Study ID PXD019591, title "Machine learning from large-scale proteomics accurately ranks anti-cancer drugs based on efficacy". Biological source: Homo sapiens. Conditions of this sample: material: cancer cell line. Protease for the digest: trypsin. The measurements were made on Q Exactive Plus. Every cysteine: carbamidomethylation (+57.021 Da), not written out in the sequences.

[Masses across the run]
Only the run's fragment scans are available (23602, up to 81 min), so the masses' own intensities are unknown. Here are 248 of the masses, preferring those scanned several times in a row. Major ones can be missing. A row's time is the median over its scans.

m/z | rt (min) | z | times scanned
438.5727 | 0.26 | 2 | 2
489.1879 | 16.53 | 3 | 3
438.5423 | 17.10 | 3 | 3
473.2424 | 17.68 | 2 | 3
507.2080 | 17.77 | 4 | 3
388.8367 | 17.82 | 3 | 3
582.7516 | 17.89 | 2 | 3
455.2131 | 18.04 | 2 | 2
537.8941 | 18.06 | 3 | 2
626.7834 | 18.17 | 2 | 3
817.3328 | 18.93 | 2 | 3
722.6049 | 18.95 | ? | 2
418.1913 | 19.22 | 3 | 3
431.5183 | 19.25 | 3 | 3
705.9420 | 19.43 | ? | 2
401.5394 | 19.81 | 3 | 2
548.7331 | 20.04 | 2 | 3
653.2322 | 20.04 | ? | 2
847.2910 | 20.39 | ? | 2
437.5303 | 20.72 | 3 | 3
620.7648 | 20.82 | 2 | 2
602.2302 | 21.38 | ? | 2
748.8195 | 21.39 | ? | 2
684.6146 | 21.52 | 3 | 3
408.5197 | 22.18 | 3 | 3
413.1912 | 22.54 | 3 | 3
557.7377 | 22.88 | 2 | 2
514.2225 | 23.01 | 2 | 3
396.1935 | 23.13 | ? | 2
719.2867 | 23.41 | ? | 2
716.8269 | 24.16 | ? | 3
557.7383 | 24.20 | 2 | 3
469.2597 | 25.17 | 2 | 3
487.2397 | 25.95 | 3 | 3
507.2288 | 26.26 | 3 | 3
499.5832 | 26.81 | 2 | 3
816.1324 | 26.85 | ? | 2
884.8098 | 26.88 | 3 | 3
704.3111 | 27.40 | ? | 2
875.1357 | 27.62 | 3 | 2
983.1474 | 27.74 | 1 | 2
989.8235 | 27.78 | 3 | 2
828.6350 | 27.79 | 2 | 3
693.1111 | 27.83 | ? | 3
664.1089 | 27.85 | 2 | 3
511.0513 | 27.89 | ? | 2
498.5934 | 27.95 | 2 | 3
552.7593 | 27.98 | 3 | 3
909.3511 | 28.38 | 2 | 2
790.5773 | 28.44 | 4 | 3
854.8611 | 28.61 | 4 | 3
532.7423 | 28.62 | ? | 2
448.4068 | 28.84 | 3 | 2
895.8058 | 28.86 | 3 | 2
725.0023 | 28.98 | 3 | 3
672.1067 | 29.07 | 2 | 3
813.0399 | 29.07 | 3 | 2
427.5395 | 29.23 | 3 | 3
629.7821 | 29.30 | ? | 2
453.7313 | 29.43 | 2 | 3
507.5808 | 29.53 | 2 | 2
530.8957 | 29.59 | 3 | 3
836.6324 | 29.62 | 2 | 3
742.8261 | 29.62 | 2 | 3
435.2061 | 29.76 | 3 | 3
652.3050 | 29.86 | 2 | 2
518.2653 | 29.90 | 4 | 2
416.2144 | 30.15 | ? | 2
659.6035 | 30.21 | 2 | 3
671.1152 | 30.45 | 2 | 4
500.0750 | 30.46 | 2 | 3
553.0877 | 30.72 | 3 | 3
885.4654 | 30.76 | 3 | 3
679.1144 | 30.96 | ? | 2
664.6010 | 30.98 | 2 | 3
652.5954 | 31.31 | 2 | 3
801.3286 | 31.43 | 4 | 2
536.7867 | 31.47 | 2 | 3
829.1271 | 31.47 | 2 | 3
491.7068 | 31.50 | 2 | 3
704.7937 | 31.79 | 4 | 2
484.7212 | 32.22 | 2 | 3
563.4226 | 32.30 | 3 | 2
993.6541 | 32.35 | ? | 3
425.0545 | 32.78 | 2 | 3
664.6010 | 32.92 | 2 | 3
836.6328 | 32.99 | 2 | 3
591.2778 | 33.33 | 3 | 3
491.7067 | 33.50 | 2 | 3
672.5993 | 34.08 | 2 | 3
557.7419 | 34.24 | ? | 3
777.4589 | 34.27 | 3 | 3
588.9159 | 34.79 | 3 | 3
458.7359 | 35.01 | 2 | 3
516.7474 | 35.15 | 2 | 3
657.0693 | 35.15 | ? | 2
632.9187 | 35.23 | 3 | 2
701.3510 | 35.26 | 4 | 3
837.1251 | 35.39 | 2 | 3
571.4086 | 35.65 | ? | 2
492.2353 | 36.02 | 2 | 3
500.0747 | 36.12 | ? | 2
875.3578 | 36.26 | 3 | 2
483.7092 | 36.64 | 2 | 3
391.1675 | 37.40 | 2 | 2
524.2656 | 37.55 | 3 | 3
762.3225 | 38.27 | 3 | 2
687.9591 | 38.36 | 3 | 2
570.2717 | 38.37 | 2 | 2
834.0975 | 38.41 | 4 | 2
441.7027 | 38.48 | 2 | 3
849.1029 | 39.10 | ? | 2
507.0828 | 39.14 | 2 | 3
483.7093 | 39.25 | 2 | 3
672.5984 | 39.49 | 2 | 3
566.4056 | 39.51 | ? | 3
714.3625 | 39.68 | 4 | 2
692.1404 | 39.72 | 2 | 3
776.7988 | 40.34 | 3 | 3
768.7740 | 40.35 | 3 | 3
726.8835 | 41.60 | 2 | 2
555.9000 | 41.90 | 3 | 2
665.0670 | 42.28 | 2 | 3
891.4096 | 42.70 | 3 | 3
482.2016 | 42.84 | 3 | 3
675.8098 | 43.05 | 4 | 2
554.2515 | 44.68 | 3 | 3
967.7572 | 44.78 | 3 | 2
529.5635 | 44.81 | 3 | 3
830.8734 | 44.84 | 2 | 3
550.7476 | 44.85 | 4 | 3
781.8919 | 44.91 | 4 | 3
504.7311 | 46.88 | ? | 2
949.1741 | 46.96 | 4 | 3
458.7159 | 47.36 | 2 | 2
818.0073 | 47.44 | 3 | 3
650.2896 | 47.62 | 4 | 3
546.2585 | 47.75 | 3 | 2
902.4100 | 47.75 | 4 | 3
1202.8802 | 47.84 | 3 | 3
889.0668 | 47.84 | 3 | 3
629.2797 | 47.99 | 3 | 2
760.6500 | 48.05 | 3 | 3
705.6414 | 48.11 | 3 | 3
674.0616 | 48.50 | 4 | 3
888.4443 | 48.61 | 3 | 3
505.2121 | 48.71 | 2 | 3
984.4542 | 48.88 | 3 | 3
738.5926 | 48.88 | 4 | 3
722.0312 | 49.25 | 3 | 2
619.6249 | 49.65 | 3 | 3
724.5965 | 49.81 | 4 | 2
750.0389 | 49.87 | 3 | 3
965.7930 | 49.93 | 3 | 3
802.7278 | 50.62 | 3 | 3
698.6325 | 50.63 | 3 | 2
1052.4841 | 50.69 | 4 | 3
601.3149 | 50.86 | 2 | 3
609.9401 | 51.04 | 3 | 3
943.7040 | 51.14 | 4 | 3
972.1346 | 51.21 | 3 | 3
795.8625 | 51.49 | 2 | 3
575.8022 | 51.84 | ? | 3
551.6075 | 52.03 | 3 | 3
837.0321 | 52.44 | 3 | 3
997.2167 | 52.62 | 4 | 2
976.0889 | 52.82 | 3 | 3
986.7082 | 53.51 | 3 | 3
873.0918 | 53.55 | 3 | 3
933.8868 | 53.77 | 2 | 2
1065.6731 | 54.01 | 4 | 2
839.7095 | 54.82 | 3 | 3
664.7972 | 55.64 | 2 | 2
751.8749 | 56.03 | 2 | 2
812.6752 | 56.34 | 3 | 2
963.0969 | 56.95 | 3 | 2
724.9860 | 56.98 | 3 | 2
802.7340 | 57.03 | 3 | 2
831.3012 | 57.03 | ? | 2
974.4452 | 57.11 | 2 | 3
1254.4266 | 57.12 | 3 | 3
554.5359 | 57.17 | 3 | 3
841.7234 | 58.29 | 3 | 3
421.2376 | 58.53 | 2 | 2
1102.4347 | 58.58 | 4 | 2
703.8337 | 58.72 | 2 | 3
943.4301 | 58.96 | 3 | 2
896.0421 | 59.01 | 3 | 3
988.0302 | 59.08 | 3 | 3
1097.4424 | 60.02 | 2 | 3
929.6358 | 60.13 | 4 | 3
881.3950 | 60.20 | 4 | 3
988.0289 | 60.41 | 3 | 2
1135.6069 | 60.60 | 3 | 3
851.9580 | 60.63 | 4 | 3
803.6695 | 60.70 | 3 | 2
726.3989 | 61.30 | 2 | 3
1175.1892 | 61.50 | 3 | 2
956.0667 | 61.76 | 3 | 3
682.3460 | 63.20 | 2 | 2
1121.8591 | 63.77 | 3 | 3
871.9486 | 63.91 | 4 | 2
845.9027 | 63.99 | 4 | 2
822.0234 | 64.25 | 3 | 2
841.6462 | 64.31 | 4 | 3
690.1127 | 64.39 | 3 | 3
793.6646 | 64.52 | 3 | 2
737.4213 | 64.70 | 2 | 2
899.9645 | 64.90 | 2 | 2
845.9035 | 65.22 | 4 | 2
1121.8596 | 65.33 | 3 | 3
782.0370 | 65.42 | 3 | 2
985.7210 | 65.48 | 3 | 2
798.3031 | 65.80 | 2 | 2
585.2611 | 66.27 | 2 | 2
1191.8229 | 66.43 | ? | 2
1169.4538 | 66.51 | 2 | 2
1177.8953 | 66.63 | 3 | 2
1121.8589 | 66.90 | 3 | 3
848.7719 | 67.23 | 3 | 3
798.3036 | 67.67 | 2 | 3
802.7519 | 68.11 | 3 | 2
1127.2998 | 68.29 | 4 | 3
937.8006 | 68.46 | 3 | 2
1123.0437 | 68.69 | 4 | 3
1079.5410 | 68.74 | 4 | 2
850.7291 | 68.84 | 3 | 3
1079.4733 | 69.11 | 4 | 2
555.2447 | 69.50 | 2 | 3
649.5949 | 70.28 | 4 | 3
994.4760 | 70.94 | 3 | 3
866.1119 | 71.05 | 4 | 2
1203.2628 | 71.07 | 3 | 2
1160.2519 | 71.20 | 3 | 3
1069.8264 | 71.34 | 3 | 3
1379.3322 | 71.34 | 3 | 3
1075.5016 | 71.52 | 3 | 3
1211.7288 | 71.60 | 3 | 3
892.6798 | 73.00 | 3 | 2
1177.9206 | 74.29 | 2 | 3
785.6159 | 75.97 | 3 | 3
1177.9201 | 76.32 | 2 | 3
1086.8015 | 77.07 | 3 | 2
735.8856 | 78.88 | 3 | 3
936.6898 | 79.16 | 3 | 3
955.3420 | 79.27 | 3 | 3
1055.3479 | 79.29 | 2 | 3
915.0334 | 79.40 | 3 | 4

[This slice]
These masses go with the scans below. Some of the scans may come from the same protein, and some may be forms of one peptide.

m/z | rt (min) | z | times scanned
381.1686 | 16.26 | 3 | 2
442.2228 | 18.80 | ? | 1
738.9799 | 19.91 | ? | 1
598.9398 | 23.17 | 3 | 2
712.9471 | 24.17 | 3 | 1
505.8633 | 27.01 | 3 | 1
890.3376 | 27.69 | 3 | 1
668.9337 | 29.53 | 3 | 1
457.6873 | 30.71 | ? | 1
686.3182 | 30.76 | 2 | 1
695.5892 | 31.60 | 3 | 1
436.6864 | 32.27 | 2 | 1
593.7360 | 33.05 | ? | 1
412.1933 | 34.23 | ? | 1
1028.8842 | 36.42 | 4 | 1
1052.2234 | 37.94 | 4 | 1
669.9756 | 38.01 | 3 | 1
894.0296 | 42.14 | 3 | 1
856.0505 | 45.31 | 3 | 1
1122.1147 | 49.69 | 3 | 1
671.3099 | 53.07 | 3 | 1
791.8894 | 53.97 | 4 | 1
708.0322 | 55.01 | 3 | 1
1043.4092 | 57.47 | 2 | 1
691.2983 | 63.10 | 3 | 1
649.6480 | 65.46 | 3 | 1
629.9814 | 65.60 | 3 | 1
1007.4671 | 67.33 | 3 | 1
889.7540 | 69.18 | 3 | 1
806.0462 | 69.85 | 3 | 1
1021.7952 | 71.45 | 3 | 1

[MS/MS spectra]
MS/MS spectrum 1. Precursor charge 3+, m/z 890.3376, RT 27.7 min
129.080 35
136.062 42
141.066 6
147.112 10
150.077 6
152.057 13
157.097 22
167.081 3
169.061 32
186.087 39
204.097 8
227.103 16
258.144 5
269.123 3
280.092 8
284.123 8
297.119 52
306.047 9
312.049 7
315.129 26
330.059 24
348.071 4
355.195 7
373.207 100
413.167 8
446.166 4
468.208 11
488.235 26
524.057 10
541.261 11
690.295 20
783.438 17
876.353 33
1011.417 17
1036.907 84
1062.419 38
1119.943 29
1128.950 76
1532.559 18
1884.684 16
First choice: EGQPSPADEKGNDS[Phospho]DGEGESDDPEK
Assignment confidence: 90%
Next best: none in contention
Labelled peaks:
y1: 147.112
b2-H2O: 169.061
int. GQ: 186.087
int. PE: 227.103
y2-H2O: 258.144
int. PAD: 284.123
b3-H2O: 297.119
b3: 315.129
y3-H2O: 355.195
y3: 373.207
int. PADE: 413.167
int. PSPAD: 468.208
y4: 488.235
int. PADEK: 541.261
y6: 690.295
y8: 876.353
y20-H3PO4²⁺: 1036.907
y10: 1062.419
y22-H3PO4²⁺: 1128.950
y15-H3PO4: 1532.559

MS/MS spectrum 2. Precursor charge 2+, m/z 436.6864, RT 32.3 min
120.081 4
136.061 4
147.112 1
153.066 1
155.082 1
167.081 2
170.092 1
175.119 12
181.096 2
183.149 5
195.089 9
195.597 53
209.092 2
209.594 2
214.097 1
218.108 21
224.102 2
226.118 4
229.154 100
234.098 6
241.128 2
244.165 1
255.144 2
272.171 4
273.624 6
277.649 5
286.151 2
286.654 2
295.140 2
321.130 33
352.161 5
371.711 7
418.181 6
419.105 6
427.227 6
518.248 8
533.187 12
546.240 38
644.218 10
First choice: HGGS[Phospho]PQPL
Assignment confidence: 99%
Next best: none in contention
Labelled peaks:
b2: 195.089
b5-H3PO4²⁺: 209.594
int. PQ: 226.118
y2: 229.154
b3-H2O: 234.098
b6-H3PO4²⁺: 273.624
b4-H3PO4: 321.130
b5-H3PO4: 418.181
b4: 419.105
b6-H3PO4: 546.240
b6: 644.218

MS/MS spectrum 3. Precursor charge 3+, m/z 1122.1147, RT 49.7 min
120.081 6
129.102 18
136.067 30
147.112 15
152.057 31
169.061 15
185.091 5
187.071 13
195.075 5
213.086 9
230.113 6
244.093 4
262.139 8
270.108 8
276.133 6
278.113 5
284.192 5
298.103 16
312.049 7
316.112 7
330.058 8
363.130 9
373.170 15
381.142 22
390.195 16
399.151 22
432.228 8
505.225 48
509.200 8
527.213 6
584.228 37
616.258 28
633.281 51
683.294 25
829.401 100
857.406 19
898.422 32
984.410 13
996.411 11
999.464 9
First choice: EGETQGVAFEHES[Phospho]PADFQNSQS[Phospho]PVQDQDK
Assignment confidence: 75%
Next best: EGETQGVAFEHESPADFQNS[Phospho]QS[Phospho]PVQDQDK (confidence 15%)
The site of the modification is ambiguous.
Labelled peaks for the leading candidate:
imm(F): 120.081
y1-H2O: 129.102
y1: 147.112
b2-H2O: 169.061
b2: 187.071
int. TQ: 230.113
int. QD: 244.093
y2: 262.139
int. FQ: 276.133
b3-H2O: 298.103
b3: 316.112
y3-NH3: 373.170
y3: 390.195
b4-H2O: 399.151
y4: 505.225
b5-H2O: 527.213
b6-H2O: 584.228
y5-NH3: 616.258
y5: 633.281
b7-H2O: 683.294
y7: 829.401
y8-H3PO4: 898.422
y8: 996.411

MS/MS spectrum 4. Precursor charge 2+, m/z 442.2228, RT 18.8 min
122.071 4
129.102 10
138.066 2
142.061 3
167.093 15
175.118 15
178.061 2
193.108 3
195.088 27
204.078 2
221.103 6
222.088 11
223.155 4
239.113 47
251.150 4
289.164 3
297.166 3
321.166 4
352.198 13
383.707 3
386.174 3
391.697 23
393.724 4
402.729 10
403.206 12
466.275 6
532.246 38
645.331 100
First choice: THLENNR
Assignment confidence: 99%
Next best: none in contention
Labelled peaks:
y1: 175.118
b2-H2O: 221.103
int. HL-CO: 223.155
b2: 239.113
int. HL: 251.150
y2: 289.164
b3: 352.198
y3-NH3: 386.174
y6²⁺: 391.697
y3: 403.206
y4: 532.246
y5: 645.331

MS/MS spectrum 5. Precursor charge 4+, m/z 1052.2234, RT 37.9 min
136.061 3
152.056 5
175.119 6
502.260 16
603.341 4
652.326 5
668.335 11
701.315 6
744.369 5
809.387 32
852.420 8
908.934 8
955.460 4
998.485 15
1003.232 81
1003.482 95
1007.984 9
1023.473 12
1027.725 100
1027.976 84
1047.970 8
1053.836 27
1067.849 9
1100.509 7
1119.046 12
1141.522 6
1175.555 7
First choice: SPRPQQDPARPQEPTMPPPETPSEGRQPS[Phospho]PSPS[Phospho]PTER
Assignment confidence: 35%
Next best: SPRPQQDPARPQEPTMPPPET[Phospho]PSEGRQPSPSPS[Phospho]PTER (confidence 15%); SPRPQQDPARPQEPTMPPPETPSEGRQPSPS[Phospho]PS[Phospho]PTER (confidence 10%); SPRPQQDPARPQEPTMPPPETPSEGRQPS[Phospho]PS[Phospho]PSPTER (confidence 10%)
The site of the modification is ambiguous.
Labelled peaks for the leading candidate:
y1: 175.119
y4: 502.260
y6-H3PO4: 668.335
b13²⁺: 744.369
b7: 809.387
y8-H3PO4: 852.420
b16²⁺: 908.934
b26³⁺: 955.460
p-H3PO4⁴⁺: 1027.725
p-H3PO4⁴⁺+i: 1027.976
p-NH3⁴⁺: 1047.970
b20²⁺: 1119.046

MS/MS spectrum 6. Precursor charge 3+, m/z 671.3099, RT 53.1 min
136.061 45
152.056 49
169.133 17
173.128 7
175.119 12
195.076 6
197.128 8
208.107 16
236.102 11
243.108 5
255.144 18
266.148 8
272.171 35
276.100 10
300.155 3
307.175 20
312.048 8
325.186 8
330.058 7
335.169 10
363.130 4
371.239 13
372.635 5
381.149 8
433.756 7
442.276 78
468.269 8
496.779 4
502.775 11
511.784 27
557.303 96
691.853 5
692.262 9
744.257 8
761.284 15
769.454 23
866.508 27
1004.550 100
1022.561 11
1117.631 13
First choice: AGM[Oxidation]SSNQSISS[Phospho]PVLDAVPR
Assignment confidence: 95%
Next best: AGM[Oxidation]SSNQSIS[Phospho]SPVLDAVPR (confidence 5%)
The site of the modification is ambiguous.
Labelled peaks for the leading candidate:
int. PV-CO: 169.133
y1: 175.119
int. PV: 197.128
int. NQ: 243.108
y2-NH3: 255.144
y2: 272.171
b3: 276.100
int. LDA: 300.155
b4: 363.130
y3: 371.239
y8²⁺: 433.756
y4: 442.276
y9-H3PO4²⁺: 468.269
y10-H3PO4²⁺: 511.784
y5: 557.303
b7: 692.262
b8-H2O: 761.284
y7: 769.454
y8: 866.508
y10-H3PO4: 1022.561

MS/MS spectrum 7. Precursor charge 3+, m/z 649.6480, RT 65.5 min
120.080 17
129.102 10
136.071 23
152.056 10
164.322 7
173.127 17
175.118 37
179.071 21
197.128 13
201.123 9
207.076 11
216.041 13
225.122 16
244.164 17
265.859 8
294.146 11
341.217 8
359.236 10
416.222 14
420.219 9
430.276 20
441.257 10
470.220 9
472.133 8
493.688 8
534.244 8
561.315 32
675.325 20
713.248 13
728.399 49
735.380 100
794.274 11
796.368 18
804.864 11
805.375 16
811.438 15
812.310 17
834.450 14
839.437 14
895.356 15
First choice: LSPGSDIY[Phospho]VTVSSMALAR
Assignment confidence: 45%
Next best: LSPGS[Phospho]DIYVTVSSMALAR (confidence 20%); LSPGSDIYVT[Phospho]VSSMALAR (confidence 10%); LS[Phospho]PGSDIYVTVSSMALAR (confidence 10%)
The site of the modification is ambiguous.
Labelled peaks for the leading candidate:
a2: 173.127
y1: 175.118
b2: 201.123
imm(Y(ph)): 216.041
y3: 359.236
y4: 430.276
int. PGSDI: 470.220
y5: 561.315
int. PGSDIY[Phospho]: 713.248
y7: 735.380
y8: 834.450
b8-H2O: 895.356

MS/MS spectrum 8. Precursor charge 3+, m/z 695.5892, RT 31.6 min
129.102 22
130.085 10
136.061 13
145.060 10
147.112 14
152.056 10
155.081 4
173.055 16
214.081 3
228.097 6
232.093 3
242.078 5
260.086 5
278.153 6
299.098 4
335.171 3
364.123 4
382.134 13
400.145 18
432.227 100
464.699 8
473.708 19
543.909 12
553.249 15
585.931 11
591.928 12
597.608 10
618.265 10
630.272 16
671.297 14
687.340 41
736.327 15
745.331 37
First choice: DGSGT[Phospho]PSRHSLS[Phospho]GSS[Phospho]PGMK
Assignment confidence: 15%
Next best: DGSGT[Phospho]PSRHS[Phospho]LSGSS[Phospho]PGMK (confidence 15%); DGSGT[Phospho]PS[Phospho]RHSLSGSS[Phospho]PGMK (confidence 10%); DGSGT[Phospho]PSRHSLSGS[Phospho]S[Phospho]PGMK (confidence 5%)
The site of the modification is ambiguous.
Labelled peaks for the leading candidate:
y1-H2O: 129.102
y1-NH3: 130.085
a2: 145.060
y1: 147.112
int. PG: 155.081
b2: 173.055
a3: 232.093
b3-H2O: 242.078
b3: 260.086
y2: 278.153
b4-H2O: 299.098
y3: 335.171
b5-H3PO4: 400.145
y4: 432.227
y14-H3PO4²⁺: 745.331

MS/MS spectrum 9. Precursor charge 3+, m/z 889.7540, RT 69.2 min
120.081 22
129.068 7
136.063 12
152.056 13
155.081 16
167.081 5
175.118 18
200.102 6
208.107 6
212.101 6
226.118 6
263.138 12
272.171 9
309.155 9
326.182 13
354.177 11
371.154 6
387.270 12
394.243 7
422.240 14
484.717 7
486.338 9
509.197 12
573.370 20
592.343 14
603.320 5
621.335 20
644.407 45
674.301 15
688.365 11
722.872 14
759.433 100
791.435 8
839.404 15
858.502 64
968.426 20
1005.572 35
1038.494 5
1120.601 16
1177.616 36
First choice: AGAPGPGLGLCSSS[Phospho]PTGDFVDASVLVR
Assignment confidence: 95%
Next best: none in contention
Labelled peaks:
imm(F): 120.081
b2: 129.068
int. PG: 155.081
y1: 175.118
b3: 200.102
int. GPG: 212.101
int. GAP: 226.118
int. PGPG: 309.155
a5: 326.182
b5: 354.177
int. PTGD: 371.154
y3: 387.270
int. PGPGL: 422.240
y4: 486.338
y5: 573.370
b8-H2O: 603.320
b8: 621.335
y6: 644.407
y13²⁺: 688.365
y14-H3PO4²⁺: 722.872
y7: 759.433
b10: 791.435
y8: 858.502
y9: 1005.572
b12: 1038.494
y10: 1120.601
y11: 1177.616

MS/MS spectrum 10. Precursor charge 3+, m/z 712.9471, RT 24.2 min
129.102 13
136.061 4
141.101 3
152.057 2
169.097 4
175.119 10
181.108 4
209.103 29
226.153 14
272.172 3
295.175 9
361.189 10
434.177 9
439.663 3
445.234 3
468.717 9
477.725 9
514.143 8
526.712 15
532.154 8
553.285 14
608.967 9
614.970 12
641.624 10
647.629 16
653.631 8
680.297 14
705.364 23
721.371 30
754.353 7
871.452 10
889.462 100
First choice: HAS[Phospho]SS[Phospho]PES[Phospho]PKPAPAPGSHR
Assignment confidence: 55%
Next best: HASS[Phospho]S[Phospho]PES[Phospho]PKPAPAPGSHR (confidence 30%); HAS[Phospho]S[Phospho]SPES[Phospho]PKPAPAPGSHR (confidence 5%)
The site of the modification is ambiguous.
Labelled peaks for the leading candidate:
int. PA-CO: 141.101
int. PA: 169.097
y1: 175.119
a2: 181.108
b2: 209.103
int. PK: 226.153
y7²⁺: 361.189
y9²⁺: 445.234
b5-H3PO4: 532.154
y5: 553.285
y14-H3PO4²⁺: 705.364
y7: 721.371
y14²⁺: 754.353
y9-H2O: 871.452
y9: 889.462

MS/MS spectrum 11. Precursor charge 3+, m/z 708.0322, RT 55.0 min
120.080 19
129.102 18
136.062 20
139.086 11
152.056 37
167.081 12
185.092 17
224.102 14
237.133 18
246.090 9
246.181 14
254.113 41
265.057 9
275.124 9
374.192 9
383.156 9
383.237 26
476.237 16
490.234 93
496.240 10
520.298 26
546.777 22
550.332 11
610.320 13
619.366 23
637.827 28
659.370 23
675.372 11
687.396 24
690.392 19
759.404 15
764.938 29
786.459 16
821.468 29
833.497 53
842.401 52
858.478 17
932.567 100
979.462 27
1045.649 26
First choice: S[Phospho]PSELFAQHIVTIVHHVK
Assignment confidence: 85%
Next best: SPS[Phospho]ELFAQHIVTIVHHVK (confidence 15%)
The site of the modification is ambiguous.
Labelled peaks for the leading candidate:
imm(F): 120.080
y1-H2O: 129.102
b2-H3PO4: 167.081
int. PS: 185.092
int. VH: 237.133
y2: 246.181
b3-H3PO4: 254.113
b2: 265.057
int. HH: 275.124
int. VHH: 374.192
b4-H3PO4: 383.156
y3: 383.237
b9-H3PO4²⁺: 490.234
b5-H3PO4: 496.240
y4: 520.298
b10-H3PO4²⁺: 546.777
y5: 619.366
p-H3PO4³⁺: 675.372
y13²⁺: 764.938
y7: 833.497
b8-H3PO4: 842.401
y8: 932.567
b9-H3PO4: 979.462
y9: 1045.649

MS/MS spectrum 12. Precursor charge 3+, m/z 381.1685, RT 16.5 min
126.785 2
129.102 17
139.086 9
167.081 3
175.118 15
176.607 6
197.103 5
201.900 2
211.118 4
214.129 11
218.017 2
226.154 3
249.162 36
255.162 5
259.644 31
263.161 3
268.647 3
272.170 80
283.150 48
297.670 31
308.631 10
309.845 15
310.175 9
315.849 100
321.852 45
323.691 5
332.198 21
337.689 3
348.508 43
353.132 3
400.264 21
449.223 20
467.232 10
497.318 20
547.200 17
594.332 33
First choice: GRS[Phospho]PS[Phospho]PKPR
Assignment confidence: 99%
Next best: none in contention
Labelled peaks:
y1: 175.118
b2-NH3: 197.103
b2: 214.129
int. PK: 226.154
y4²⁺: 249.162
y2: 272.170
b3-H3PO4: 283.150
y6-H3PO4²⁺: 332.198
p-H3PO4³⁺: 348.508
a3: 353.132
y3: 400.264
y4: 497.318
b5-H3PO4: 547.200

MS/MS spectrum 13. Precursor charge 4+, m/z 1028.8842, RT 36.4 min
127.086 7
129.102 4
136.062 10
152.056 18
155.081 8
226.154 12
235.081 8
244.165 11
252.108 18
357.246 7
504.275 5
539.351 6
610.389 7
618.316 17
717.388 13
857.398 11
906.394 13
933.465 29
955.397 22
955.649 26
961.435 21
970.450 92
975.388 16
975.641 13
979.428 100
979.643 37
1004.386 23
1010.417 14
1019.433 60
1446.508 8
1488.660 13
First choice: GPS[Phospho]QEEEDNHS[Phospho]DEEDRASEPKS[Phospho]QDQDSEVNELSR
Assignment confidence: 25%
Next best: GPS[Phospho]QEEEDNHSDEEDRAS[Phospho]EPKS[Phospho]QDQDSEVNELSR (confidence 15%); GPSQEEEDNHS[Phospho]DEEDRAS[Phospho]EPKS[Phospho]QDQDSEVNELSR (confidence 10%)
The site of the modification is ambiguous.
Labelled peaks for the leading candidate:
a2: 127.086
b2: 155.081
y4: 504.275
y5: 618.316
y6: 717.388
y15-H3PO4²⁺: 857.398
y15²⁺: 906.394
y8: 933.465
p-H3PO4⁴⁺: 1004.386
y13-H3PO4: 1488.660

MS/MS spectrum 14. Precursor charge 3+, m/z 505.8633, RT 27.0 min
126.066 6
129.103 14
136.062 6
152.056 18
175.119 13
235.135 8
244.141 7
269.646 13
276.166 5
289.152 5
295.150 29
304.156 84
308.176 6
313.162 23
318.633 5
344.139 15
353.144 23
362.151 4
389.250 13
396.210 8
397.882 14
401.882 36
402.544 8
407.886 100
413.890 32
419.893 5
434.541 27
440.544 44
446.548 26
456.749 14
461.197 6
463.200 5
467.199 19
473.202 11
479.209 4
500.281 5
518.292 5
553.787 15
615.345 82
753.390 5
First choice: RSS[Phospho]RS[Phospho]S[Phospho]PELTR
Assignment confidence: 80%
Next best: RS[Phospho]SRS[Phospho]S[Phospho]PELTR (confidence 10%)
The site of the modification is ambiguous.
Labelled peaks for the leading candidate:
y1: 175.119
b4-H3PO4²⁺: 235.135
b2: 244.141
y2: 276.166
y5²⁺: 308.176
b3-H3PO4: 313.162
b5-H3PO4²⁺: 318.633
y3: 389.250
p-H3PO4³⁺: 473.202
y4-H2O: 500.281
y4: 518.292
y5: 615.345

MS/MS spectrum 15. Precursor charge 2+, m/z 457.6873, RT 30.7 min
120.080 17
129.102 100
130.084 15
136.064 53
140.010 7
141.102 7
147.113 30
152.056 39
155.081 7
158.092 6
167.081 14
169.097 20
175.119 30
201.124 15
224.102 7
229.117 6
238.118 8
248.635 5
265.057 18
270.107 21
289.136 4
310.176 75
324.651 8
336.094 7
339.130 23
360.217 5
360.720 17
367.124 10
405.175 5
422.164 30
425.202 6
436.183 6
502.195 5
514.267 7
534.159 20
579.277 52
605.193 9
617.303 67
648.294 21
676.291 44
First choice: APS[Phospho]PGDYK
Assignment confidence: 99%
Next best: none in contention
Labelled peaks:
y1-H2O: 129.102
y1-NH3: 130.084
a2: 141.102
y1: 147.113
b2: 169.097
b3-H3PO4: 238.118
int. PGD: 270.107
y2: 310.176
y6-H3PO4²⁺: 324.651
b3: 336.094
y7²⁺: 422.164
y3: 425.202
int. PS[Phospho]PGD: 534.159
y5: 579.277
b6: 605.193
y6-H3PO4: 648.294

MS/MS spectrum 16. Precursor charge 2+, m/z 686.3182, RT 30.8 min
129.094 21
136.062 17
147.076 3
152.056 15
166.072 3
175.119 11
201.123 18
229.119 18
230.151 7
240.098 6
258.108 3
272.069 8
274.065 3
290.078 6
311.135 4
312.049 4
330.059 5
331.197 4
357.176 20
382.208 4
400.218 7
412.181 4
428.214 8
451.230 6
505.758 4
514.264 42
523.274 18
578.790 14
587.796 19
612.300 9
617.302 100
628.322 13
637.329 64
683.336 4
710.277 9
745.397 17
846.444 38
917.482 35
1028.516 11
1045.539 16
First choice: VEQATKPS[Phospho]FER
Assignment confidence: 99%
Next best: none in contention
Labelled peaks:
y1: 175.119
a2: 201.123
b2: 229.119
int. TK: 230.151
int. EQ-H2O: 240.098
int. EQ: 258.108
b3: 357.176
a4: 400.218
b4: 428.214
y3: 451.230
y9-H3PO4²⁺: 523.274
y10-H3PO4²⁺: 587.796
y5-H3PO4: 617.302
p-H3PO4²⁺: 637.329
y6-H3PO4: 745.397
y7-H3PO4: 846.444
y8-H3PO4: 917.482
y9-H3PO4: 1045.539

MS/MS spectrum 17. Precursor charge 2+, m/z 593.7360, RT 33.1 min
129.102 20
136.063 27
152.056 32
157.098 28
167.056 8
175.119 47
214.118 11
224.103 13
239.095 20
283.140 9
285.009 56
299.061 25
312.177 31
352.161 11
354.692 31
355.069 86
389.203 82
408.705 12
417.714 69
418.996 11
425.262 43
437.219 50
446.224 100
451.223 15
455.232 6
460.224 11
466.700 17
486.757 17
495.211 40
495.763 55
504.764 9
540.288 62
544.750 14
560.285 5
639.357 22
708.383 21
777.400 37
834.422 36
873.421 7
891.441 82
First choice: VGGS[Phospho]S[Phospho]VDLHR
Assignment confidence: 99%
Next best: none in contention
Labelled peaks:
a2: 129.102
b2: 157.098
y1: 175.119
b3: 214.118
b4-H3PO4: 283.140
y2: 312.177
y6-H3PO4²⁺: 354.692
y3: 425.262
y8-H3PO4²⁺: 466.700
y9-H3PO4²⁺: 495.211
y4: 540.288
p-H3PO4²⁺: 544.750
y5: 639.357
y6-H3PO4: 708.383

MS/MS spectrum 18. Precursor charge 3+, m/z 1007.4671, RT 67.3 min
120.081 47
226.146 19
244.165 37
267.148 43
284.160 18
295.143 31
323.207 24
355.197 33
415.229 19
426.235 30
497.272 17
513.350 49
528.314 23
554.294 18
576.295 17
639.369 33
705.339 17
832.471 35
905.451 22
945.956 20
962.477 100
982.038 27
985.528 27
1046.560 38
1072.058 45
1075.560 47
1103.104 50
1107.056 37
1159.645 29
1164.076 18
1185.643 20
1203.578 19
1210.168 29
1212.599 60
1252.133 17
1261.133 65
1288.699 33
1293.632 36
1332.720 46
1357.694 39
First choice: TGSSSPPGGPPKPGSQLDS[Phospho]MLGSLQ[Deamidated]SDLNK
Assignment confidence: 45%
Next best: TGSSSPPGGPPKPGSQLDS[Phospho]MLGSLQSDLN[Deamidated]K (confidence 5%)
Labelled peaks for the leading candidate:
y5: 576.295
y6: 705.339
y8: 905.451
y9: 962.477
y10: 1075.560
y25-H3PO4²⁺: 1252.133

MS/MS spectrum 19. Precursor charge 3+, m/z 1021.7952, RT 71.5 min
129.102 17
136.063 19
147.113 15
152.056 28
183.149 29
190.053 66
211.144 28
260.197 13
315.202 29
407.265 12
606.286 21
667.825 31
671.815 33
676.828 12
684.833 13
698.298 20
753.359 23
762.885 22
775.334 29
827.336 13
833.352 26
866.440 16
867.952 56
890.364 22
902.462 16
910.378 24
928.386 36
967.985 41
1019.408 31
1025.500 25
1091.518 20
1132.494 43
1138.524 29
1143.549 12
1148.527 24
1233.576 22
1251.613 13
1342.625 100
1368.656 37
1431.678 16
First choice: [Acetyl]-S[Phospho]DKDDIETPLLTEAAPILEDGNCEPAK
Assignment confidence: 95%
Next best: none in contention
Labelled peaks:
y1-H2O: 129.102
y1: 147.113
y3: 315.202
y12²⁺: 671.815
b12-H3PO4²⁺: 676.828
b6-H3PO4: 698.298
y7: 775.334
b7-H3PO4: 827.336
y8: 890.364
b8-H3PO4: 928.386
y9: 1019.408
y10: 1132.494
b10-H3PO4: 1138.524
b11-H3PO4: 1251.613
y12: 1342.625

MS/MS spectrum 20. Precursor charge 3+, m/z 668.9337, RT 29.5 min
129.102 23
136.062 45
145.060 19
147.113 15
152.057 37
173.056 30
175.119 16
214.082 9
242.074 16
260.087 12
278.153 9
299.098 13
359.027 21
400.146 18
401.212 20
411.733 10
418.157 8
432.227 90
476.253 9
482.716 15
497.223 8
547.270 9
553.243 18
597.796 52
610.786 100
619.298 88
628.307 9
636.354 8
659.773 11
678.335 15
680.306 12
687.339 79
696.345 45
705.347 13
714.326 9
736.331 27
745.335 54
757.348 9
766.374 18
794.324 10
First choice: DGSGTPSRHS[Phospho]LSGSS[Phospho]PGMK
Assignment confidence: 25%
Next best: DGSGTPSRHS[Phospho]LS[Phospho]GSSPGMK (confidence 20%); DGSGTPS[Phospho]RHSLS[Phospho]GSSPGMK (confidence 10%); DGSGTPSRHSLS[Phospho]GSS[Phospho]PGMK (confidence 10%)
The site of the modification is ambiguous.
Labelled peaks for the leading candidate:
y1-H2O: 129.102
a2: 145.060
y1: 147.113
b2: 173.056
b3-H2O: 242.074
b3: 260.087
y2: 278.153
b4-H2O: 299.098
b5-H2O: 400.146
b5: 418.157
y4: 432.227
b10-H3PO4²⁺: 482.716
y14-H3PO4²⁺: 745.335
y14²⁺: 794.324

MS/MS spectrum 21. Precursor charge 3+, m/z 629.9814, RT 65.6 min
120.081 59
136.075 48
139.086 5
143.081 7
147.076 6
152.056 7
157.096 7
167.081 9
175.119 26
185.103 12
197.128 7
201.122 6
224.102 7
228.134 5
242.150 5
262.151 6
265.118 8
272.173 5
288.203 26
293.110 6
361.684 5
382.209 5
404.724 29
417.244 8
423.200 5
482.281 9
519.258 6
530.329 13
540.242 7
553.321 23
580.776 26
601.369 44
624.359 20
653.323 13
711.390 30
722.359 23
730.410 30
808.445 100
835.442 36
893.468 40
First choice: S[Phospho]PGAQLWLFPSAAGLHR
Assignment confidence: 99%
Next best: none in contention
Labelled peaks:
imm(F): 120.081
int. AA: 143.081
b2-H3PO4: 167.081
y1: 175.119
b3-H3PO4: 224.102
int. QL: 242.150
y8²⁺: 404.724
b5-H3PO4: 423.200
y4: 482.281
y5: 553.321
y6: 624.359
y7: 711.390
b7-H3PO4: 722.359
y8: 808.445
b8-H3PO4: 835.442

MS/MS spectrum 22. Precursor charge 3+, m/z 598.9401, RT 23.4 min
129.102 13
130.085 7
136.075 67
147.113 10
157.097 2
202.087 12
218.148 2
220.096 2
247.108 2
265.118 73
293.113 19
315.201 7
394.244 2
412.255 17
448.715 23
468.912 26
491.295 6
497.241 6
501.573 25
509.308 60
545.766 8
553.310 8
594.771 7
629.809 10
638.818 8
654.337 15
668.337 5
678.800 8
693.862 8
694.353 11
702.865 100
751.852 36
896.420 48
First choice: YEPSDKDRQS[Phospho]PPPAK
Assignment confidence: 98%
Next best: none in contention
Labelled peaks:
y1-H2O: 129.102
y1-NH3: 130.085
imm(Y): 136.075
y1: 147.113
y2: 218.148
a2: 265.118
b2: 293.113
y3: 315.201
y4-H2O: 394.244
y4: 412.255
y13³⁺: 501.573
y5: 509.308
y10-H3PO4²⁺: 553.310
b10-H3PO4²⁺: 594.771
y12-H3PO4²⁺: 654.337
y13-H3PO4²⁺: 702.865
y13²⁺: 751.852

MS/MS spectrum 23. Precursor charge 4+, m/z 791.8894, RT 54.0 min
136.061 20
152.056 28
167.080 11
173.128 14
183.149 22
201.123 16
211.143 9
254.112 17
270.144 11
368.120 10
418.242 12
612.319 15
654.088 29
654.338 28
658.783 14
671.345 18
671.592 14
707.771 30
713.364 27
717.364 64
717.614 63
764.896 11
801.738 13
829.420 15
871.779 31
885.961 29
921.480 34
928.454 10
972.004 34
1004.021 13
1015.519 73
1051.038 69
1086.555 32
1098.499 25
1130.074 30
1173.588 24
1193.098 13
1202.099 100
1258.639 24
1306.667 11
First choice: SLS[Phospho]PSPLGSSAASTALERPSFLSQTGHGVSR
Assignment confidence: 95%
Next best: none in contention
Labelled peaks:
a2: 173.128
int. PL-CO: 183.149
b2: 201.123
int. PL: 211.143
b3-H3PO4: 270.144
b3: 368.120
y4: 418.242
y6: 612.319
y7: 713.364
y14²⁺: 764.896
y24³⁺: 801.738
y15²⁺: 829.420
y26³⁺: 871.779
y16²⁺: 885.961
y17²⁺: 921.480
y9: 928.454
y18²⁺: 972.004
y19²⁺: 1015.519
y20²⁺: 1051.038
y21²⁺: 1086.555
y22²⁺: 1130.074
y23²⁺: 1173.588
y24-H2O²⁺: 1193.098
y24²⁺: 1202.099
y25²⁺: 1258.639

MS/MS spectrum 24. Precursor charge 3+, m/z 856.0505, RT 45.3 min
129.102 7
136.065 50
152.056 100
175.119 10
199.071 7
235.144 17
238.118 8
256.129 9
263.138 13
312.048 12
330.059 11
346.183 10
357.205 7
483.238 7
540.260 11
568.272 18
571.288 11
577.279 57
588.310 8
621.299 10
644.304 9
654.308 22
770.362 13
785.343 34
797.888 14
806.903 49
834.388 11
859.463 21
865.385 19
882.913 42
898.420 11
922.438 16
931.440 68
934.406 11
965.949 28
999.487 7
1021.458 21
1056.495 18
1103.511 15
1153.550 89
First choice: IPYQS[Phospho]PVSSSESAPGTIMNGHGGGR
Assignment confidence: 80%
Next best: none in contention
Labelled peaks:
y1: 175.119
int. SAP-H2O: 238.118
int. SAP: 256.129
y4: 346.183
y5: 483.238
y6: 540.260
y12-H2O²⁺: 568.272
b5-H3PO4: 571.288
y12²⁺: 577.279
y7: 654.308
y8: 785.343
b7: 865.385
y9: 898.420
b8-H2O: 934.406
y10: 999.487
y11: 1056.495
y12: 1153.550

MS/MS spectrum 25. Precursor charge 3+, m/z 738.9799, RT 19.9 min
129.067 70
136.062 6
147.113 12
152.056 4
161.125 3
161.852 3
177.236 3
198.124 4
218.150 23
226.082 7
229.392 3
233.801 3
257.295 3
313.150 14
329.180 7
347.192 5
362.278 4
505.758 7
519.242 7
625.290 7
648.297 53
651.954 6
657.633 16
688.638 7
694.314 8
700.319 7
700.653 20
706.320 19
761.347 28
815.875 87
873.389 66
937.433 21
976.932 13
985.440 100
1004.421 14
First choice: S[Phospho]SSKDSRPSQAAGDNQGDEAK
Assignment confidence: 50%
Next best: SS[Phospho]SKDSRPSQAAGDNQGDEAK (confidence 30%); SSS[Phospho]KDSRPSQAAGDNQGDEAK (confidence 20%)
The site of the modification is ambiguous.
Labelled peaks for the leading candidate:
int. AG: 129.067
y1: 147.113
y2: 218.150
int. PSQ: 313.150
y3-H2O: 329.180
y3: 347.192
y5: 519.242
y18³⁺: 625.290
y14²⁺: 694.314
p-H3PO4³⁺: 706.320
y7: 761.347
y16²⁺: 815.875
y17²⁺: 873.389
y18²⁺: 937.433
y10: 1004.421

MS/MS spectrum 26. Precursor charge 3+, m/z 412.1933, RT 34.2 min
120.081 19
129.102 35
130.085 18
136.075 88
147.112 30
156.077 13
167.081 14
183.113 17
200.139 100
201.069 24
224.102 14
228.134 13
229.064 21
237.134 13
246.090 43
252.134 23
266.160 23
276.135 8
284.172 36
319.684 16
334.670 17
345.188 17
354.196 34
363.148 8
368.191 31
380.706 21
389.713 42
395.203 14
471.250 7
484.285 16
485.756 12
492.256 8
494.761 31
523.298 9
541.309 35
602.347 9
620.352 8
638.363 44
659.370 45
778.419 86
First choice: MNIAS[Phospho]PGTVHK
Assignment confidence: 99%
Next best: none in contention
Labelled peaks:
y1-H2O: 129.102
y1-NH3: 130.085
y1: 147.112
int. NI-CO: 200.139
int. NI: 228.134
b2-NH3: 229.064
int. VH: 237.134
b2: 246.090
y2-H2O: 266.160
y2: 284.172
y6²⁺: 319.684
y7-H3PO4²⁺: 354.196
y8-H3PO4²⁺: 389.713
int. GTVH: 395.203
y4: 484.285
int. PGTVH: 492.256
y5-H2O: 523.298
y5: 541.309
y6-H2O: 620.352
y6: 638.363
y8-H3PO4: 778.419

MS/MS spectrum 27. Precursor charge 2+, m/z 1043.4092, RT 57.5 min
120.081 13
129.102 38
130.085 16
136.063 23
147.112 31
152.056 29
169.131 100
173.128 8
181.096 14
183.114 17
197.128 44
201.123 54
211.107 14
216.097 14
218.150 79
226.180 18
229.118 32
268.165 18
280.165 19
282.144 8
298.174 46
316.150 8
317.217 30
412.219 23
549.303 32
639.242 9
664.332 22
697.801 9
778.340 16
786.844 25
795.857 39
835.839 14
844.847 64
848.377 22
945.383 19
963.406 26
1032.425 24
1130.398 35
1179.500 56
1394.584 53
First choice: EVAPVTNFS[Phospho]DS[Phospho]DDTMVAK
Assignment confidence: 90%
Next best: EVAPVT[Phospho]NFSDS[Phospho]DDTMVAK (confidence 5%)
The site of the modification is ambiguous.
Labelled peaks for the leading candidate:
imm(F): 120.081
y1-H2O: 129.102
y1-NH3: 130.085
y1: 147.112
int. PV-CO: 169.131
int. PV: 197.128
a2: 201.123
b2-H2O: 211.107
int. TN: 216.097
y2: 218.150
b2: 229.118
int. VAP: 268.165
int. PVT-H2O: 280.165
b3-H2O: 282.144
int. PVT: 298.174
y3: 317.217
int. PVTN: 412.219
y5: 549.303
y11-H3PO4²⁺: 639.242
y6: 664.332
y15-H3PO4²⁺: 844.847
y8-H3PO4: 848.377
y9-H3PO4: 963.406
y10-H3PO4: 1130.398

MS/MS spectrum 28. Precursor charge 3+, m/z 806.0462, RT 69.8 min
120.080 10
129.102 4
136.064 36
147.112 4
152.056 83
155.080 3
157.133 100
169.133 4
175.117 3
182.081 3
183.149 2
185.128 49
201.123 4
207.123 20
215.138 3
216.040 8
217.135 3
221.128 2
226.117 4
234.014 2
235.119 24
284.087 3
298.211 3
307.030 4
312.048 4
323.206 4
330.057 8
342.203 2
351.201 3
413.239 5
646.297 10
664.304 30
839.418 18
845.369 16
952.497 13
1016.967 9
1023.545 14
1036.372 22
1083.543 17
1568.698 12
First choice: AILDIERPDLMIY[Phospho]EPHFTY
Assignment confidence: 85%
Next best: none in contention
Labelled peaks:
imm(F): 120.080
a2: 157.133
y1: 182.081
b2: 185.128
int. PH-CO: 207.123
imm(Y(ph)): 216.040
int. PH: 235.119
b3: 298.211
int. ILD: 342.203
b4: 413.239
y5-H2O: 646.297
y5: 664.304
b9: 1023.545
y7: 1036.372

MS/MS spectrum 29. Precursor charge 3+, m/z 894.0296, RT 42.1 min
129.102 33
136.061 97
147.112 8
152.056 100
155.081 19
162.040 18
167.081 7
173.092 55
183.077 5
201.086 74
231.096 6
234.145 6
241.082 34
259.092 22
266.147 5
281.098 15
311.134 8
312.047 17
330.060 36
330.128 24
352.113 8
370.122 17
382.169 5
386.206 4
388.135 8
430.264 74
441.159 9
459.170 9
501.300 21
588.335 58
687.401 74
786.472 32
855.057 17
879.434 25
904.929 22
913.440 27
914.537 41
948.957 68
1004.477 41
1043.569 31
First choice: AEEEEAS[Phospho]T[Phospho]EEEDKEGAVVSAPSVK
Assignment confidence: 90%
Next best: none in contention
Labelled peaks:
y1-H2O: 129.102
y1: 147.112
a2: 173.092
b2-H2O: 183.077
b2: 201.086
int. EE-CO: 231.096
int. EE-H2O: 241.082
int. EE: 259.092
b3: 330.128
int. EEE-H2O: 370.122
int. EEE: 388.135
y4: 430.264
b4-H2O: 441.159
b4: 459.170
y5: 501.300
y6: 588.335
y7: 687.401
y8: 786.472
y11: 1043.569

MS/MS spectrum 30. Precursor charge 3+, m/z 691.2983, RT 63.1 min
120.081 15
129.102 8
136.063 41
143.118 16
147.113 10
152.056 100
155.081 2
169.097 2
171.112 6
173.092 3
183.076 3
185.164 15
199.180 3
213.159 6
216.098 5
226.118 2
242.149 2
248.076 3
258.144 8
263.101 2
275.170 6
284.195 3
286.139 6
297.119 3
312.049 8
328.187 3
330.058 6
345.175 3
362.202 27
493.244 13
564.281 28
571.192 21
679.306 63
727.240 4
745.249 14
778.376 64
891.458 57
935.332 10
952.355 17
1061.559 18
First choice: EANNCSS[Phospho]PAGILVDAMSQK
Assignment confidence: 75%
Next best: EANNCS[Phospho]SPAGILVDAMSQK (confidence 20%)
The site of the modification is ambiguous.
Labelled peaks for the leading candidate:
y1-H2O: 129.102
int. GI-CO: 143.118
y1: 147.113
int. PA: 169.097
int. GI: 171.112
a2: 173.092
b2-H2O: 183.076
int. LV-CO: 185.164
int. LV: 213.159
int. SQ: 216.098
int. PAG: 226.118
int. AGI: 242.149
y2-NH3: 258.144
y2: 275.170
int. GIL: 284.195
int. VDA: 286.139
b3-H2O: 297.119
int. LVD: 328.187
y3-NH3: 345.175
y3: 362.202
y4: 493.244
y5: 564.281
b5-H2O: 571.192
y6: 679.306
b7-H3PO4: 745.249
y7: 778.376
y8: 891.458
y10: 1061.559

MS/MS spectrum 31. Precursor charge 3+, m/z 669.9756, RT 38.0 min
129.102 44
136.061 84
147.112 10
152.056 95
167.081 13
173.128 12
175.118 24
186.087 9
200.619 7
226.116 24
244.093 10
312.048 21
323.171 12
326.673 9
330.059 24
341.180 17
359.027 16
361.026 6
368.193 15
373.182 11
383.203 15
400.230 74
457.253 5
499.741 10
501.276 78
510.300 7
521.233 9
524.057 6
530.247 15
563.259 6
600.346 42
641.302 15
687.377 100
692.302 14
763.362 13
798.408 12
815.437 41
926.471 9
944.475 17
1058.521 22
First choice: QGSITS[Phospho]PQANEQSVTPQR
Assignment confidence: 70%
Next best: QGS[Phospho]ITSPQANEQSVTPQR (confidence 20%); QGSIT[Phospho]SPQANEQSVTPQR (confidence 10%)
The site of the modification is ambiguous.
Labelled peaks for the leading candidate:
y1: 175.118
b2: 186.087
y3²⁺: 200.619
int. PQ: 226.116
int. NE: 244.093
b4-H2O: 368.193
y3-NH3: 383.203
y3: 400.230
y4: 501.276
y5: 600.346
y6: 687.377
y7-NH3: 798.408
y7: 815.437
y8-H2O: 926.471
y8: 944.475
y9: 1058.521

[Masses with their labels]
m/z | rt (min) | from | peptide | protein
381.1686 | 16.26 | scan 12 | GRS[Phospho]PS[Phospho]PKPR | SRRM2
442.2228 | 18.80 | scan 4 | THLENNR | PSMD2
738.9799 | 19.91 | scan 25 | S[Phospho]SSKDSRPSQAAGDNQGDEAK (site uncertain) | THRAP3
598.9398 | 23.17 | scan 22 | YEPSDKDRQS[Phospho]PPPAK | ZC3H18
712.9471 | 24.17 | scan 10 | HAS[Phospho]SS[Phospho]PES[Phospho]PKPAPAPGSHR (site uncertain) | SRRM2
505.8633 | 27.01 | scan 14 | RSS[Phospho]RS[Phospho]S[Phospho]PELTR (site uncertain) | SRRM2
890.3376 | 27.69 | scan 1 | EGQPSPADEKGNDS[Phospho]DGEGESDDPEK | VPS4B
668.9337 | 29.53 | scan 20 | DGSGTPSRHS[Phospho]LSGSS[Phospho]PGMK (only a guess) | SRRM2, if the peptide is right
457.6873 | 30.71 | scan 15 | APS[Phospho]PGDYK | MLLT6
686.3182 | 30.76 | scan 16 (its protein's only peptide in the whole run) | VEQATKPS[Phospho]FER | RBMXL1 (rests on one peptide)
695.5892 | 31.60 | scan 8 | DGSGT[Phospho]PSRHSLS[Phospho]GSS[Phospho]PGMK (only a guess) | SRRM2, if the peptide is right
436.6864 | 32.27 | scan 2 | HGGS[Phospho]PQPL | SRRM2
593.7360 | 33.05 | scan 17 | VGGS[Phospho]S[Phospho]VDLHR | CTNND1
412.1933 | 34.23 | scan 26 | MNIAS[Phospho]PGTVHK | SNRK
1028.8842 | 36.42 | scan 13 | GPS[Phospho]QEEEDNHS[Phospho]DEEDRASEPKS[Phospho]QDQDSEVNELSR (only a guess) | ZC3H18, if the peptide is right
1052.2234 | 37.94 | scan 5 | SPRPQQDPARPQEPTMPPPETPSEGRQPS[Phospho]PSPS[Phospho]PTER (only a guess) | PML, if the peptide is right
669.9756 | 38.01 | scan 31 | QGSITS[Phospho]PQANEQSVTPQR (site uncertain) | SRRM2
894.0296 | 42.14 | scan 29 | AEEEEAS[Phospho]T[Phospho]EEEDKEGAVVSAPSVK | SCRIB
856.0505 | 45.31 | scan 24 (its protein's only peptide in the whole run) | IPYQS[Phospho]PVSSSESAPGTIMNGHGGGR (uncertain) | UBAP2, if the peptide is right (rests on one peptide)
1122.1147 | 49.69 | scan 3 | EGETQGVAFEHES[Phospho]PADFQNSQS[Phospho]PVQDQDK (site uncertain) | RBM6
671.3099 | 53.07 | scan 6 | AGM[Oxidation]SSNQSISS[Phospho]PVLDAVPR (site uncertain) | SRRM2
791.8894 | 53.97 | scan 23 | SLS[Phospho]PSPLGSSAASTALERPSFLSQTGHGVSR | FCHO1
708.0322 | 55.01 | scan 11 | S[Phospho]PSELFAQHIVTIVHHVK (site uncertain) | THRAP3
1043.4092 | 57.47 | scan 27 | EVAPVTNFS[Phospho]DS[Phospho]DDTMVAK (site uncertain) | GPATCH2L
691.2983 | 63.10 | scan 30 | EANNCSS[Phospho]PAGILVDAMSQK (site uncertain) | STAT5A
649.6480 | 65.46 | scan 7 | LSPGSDIY[Phospho]VTVSSMALAR (site uncertain) | SIPA1L1
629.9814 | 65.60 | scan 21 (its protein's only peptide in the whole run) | S[Phospho]PGAQLWLFPSAAGLHR | HERC5 (rests on one peptide)
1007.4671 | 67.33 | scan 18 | TGSSSPPGGPPKPGSQLDS[Phospho]MLGSLQ[Deamidated]SDLNK (only a guess) | PXN, if the peptide is right
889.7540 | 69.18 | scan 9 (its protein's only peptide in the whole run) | AGAPGPGLGLCSSS[Phospho]PTGDFVDASVLVR | EP400P1 (rests on one peptide)
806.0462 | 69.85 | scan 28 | AILDIERPDLMIY[Phospho]EPHFTY | DMTN
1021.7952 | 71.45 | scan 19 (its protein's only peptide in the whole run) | [Acetyl]-S[Phospho]DKDDIETPLLTEAAPILEDGNCEPAK | FAM114A2 (rests on one peptide)

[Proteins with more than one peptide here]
- Scans 2, 6, 10, 12, 14 and 31: 6 peptides of Serine/arginine repetitive matrix protein 2 (SRRM2, Q9UQ35). These scans cover residues 374-381, 433-451, 852-869, 1394-1412, 1689-1699 and 1760-1768 of its 2752 residues. Scans 8 and 20 may belong here too.
- Scans 11 and 25: 2 peptides of Thyroid hormone receptor-associated protein 3 (THRAP3, Q9Y2W1). These scans cover residues 182-202 and 622-639 of its 955 residues.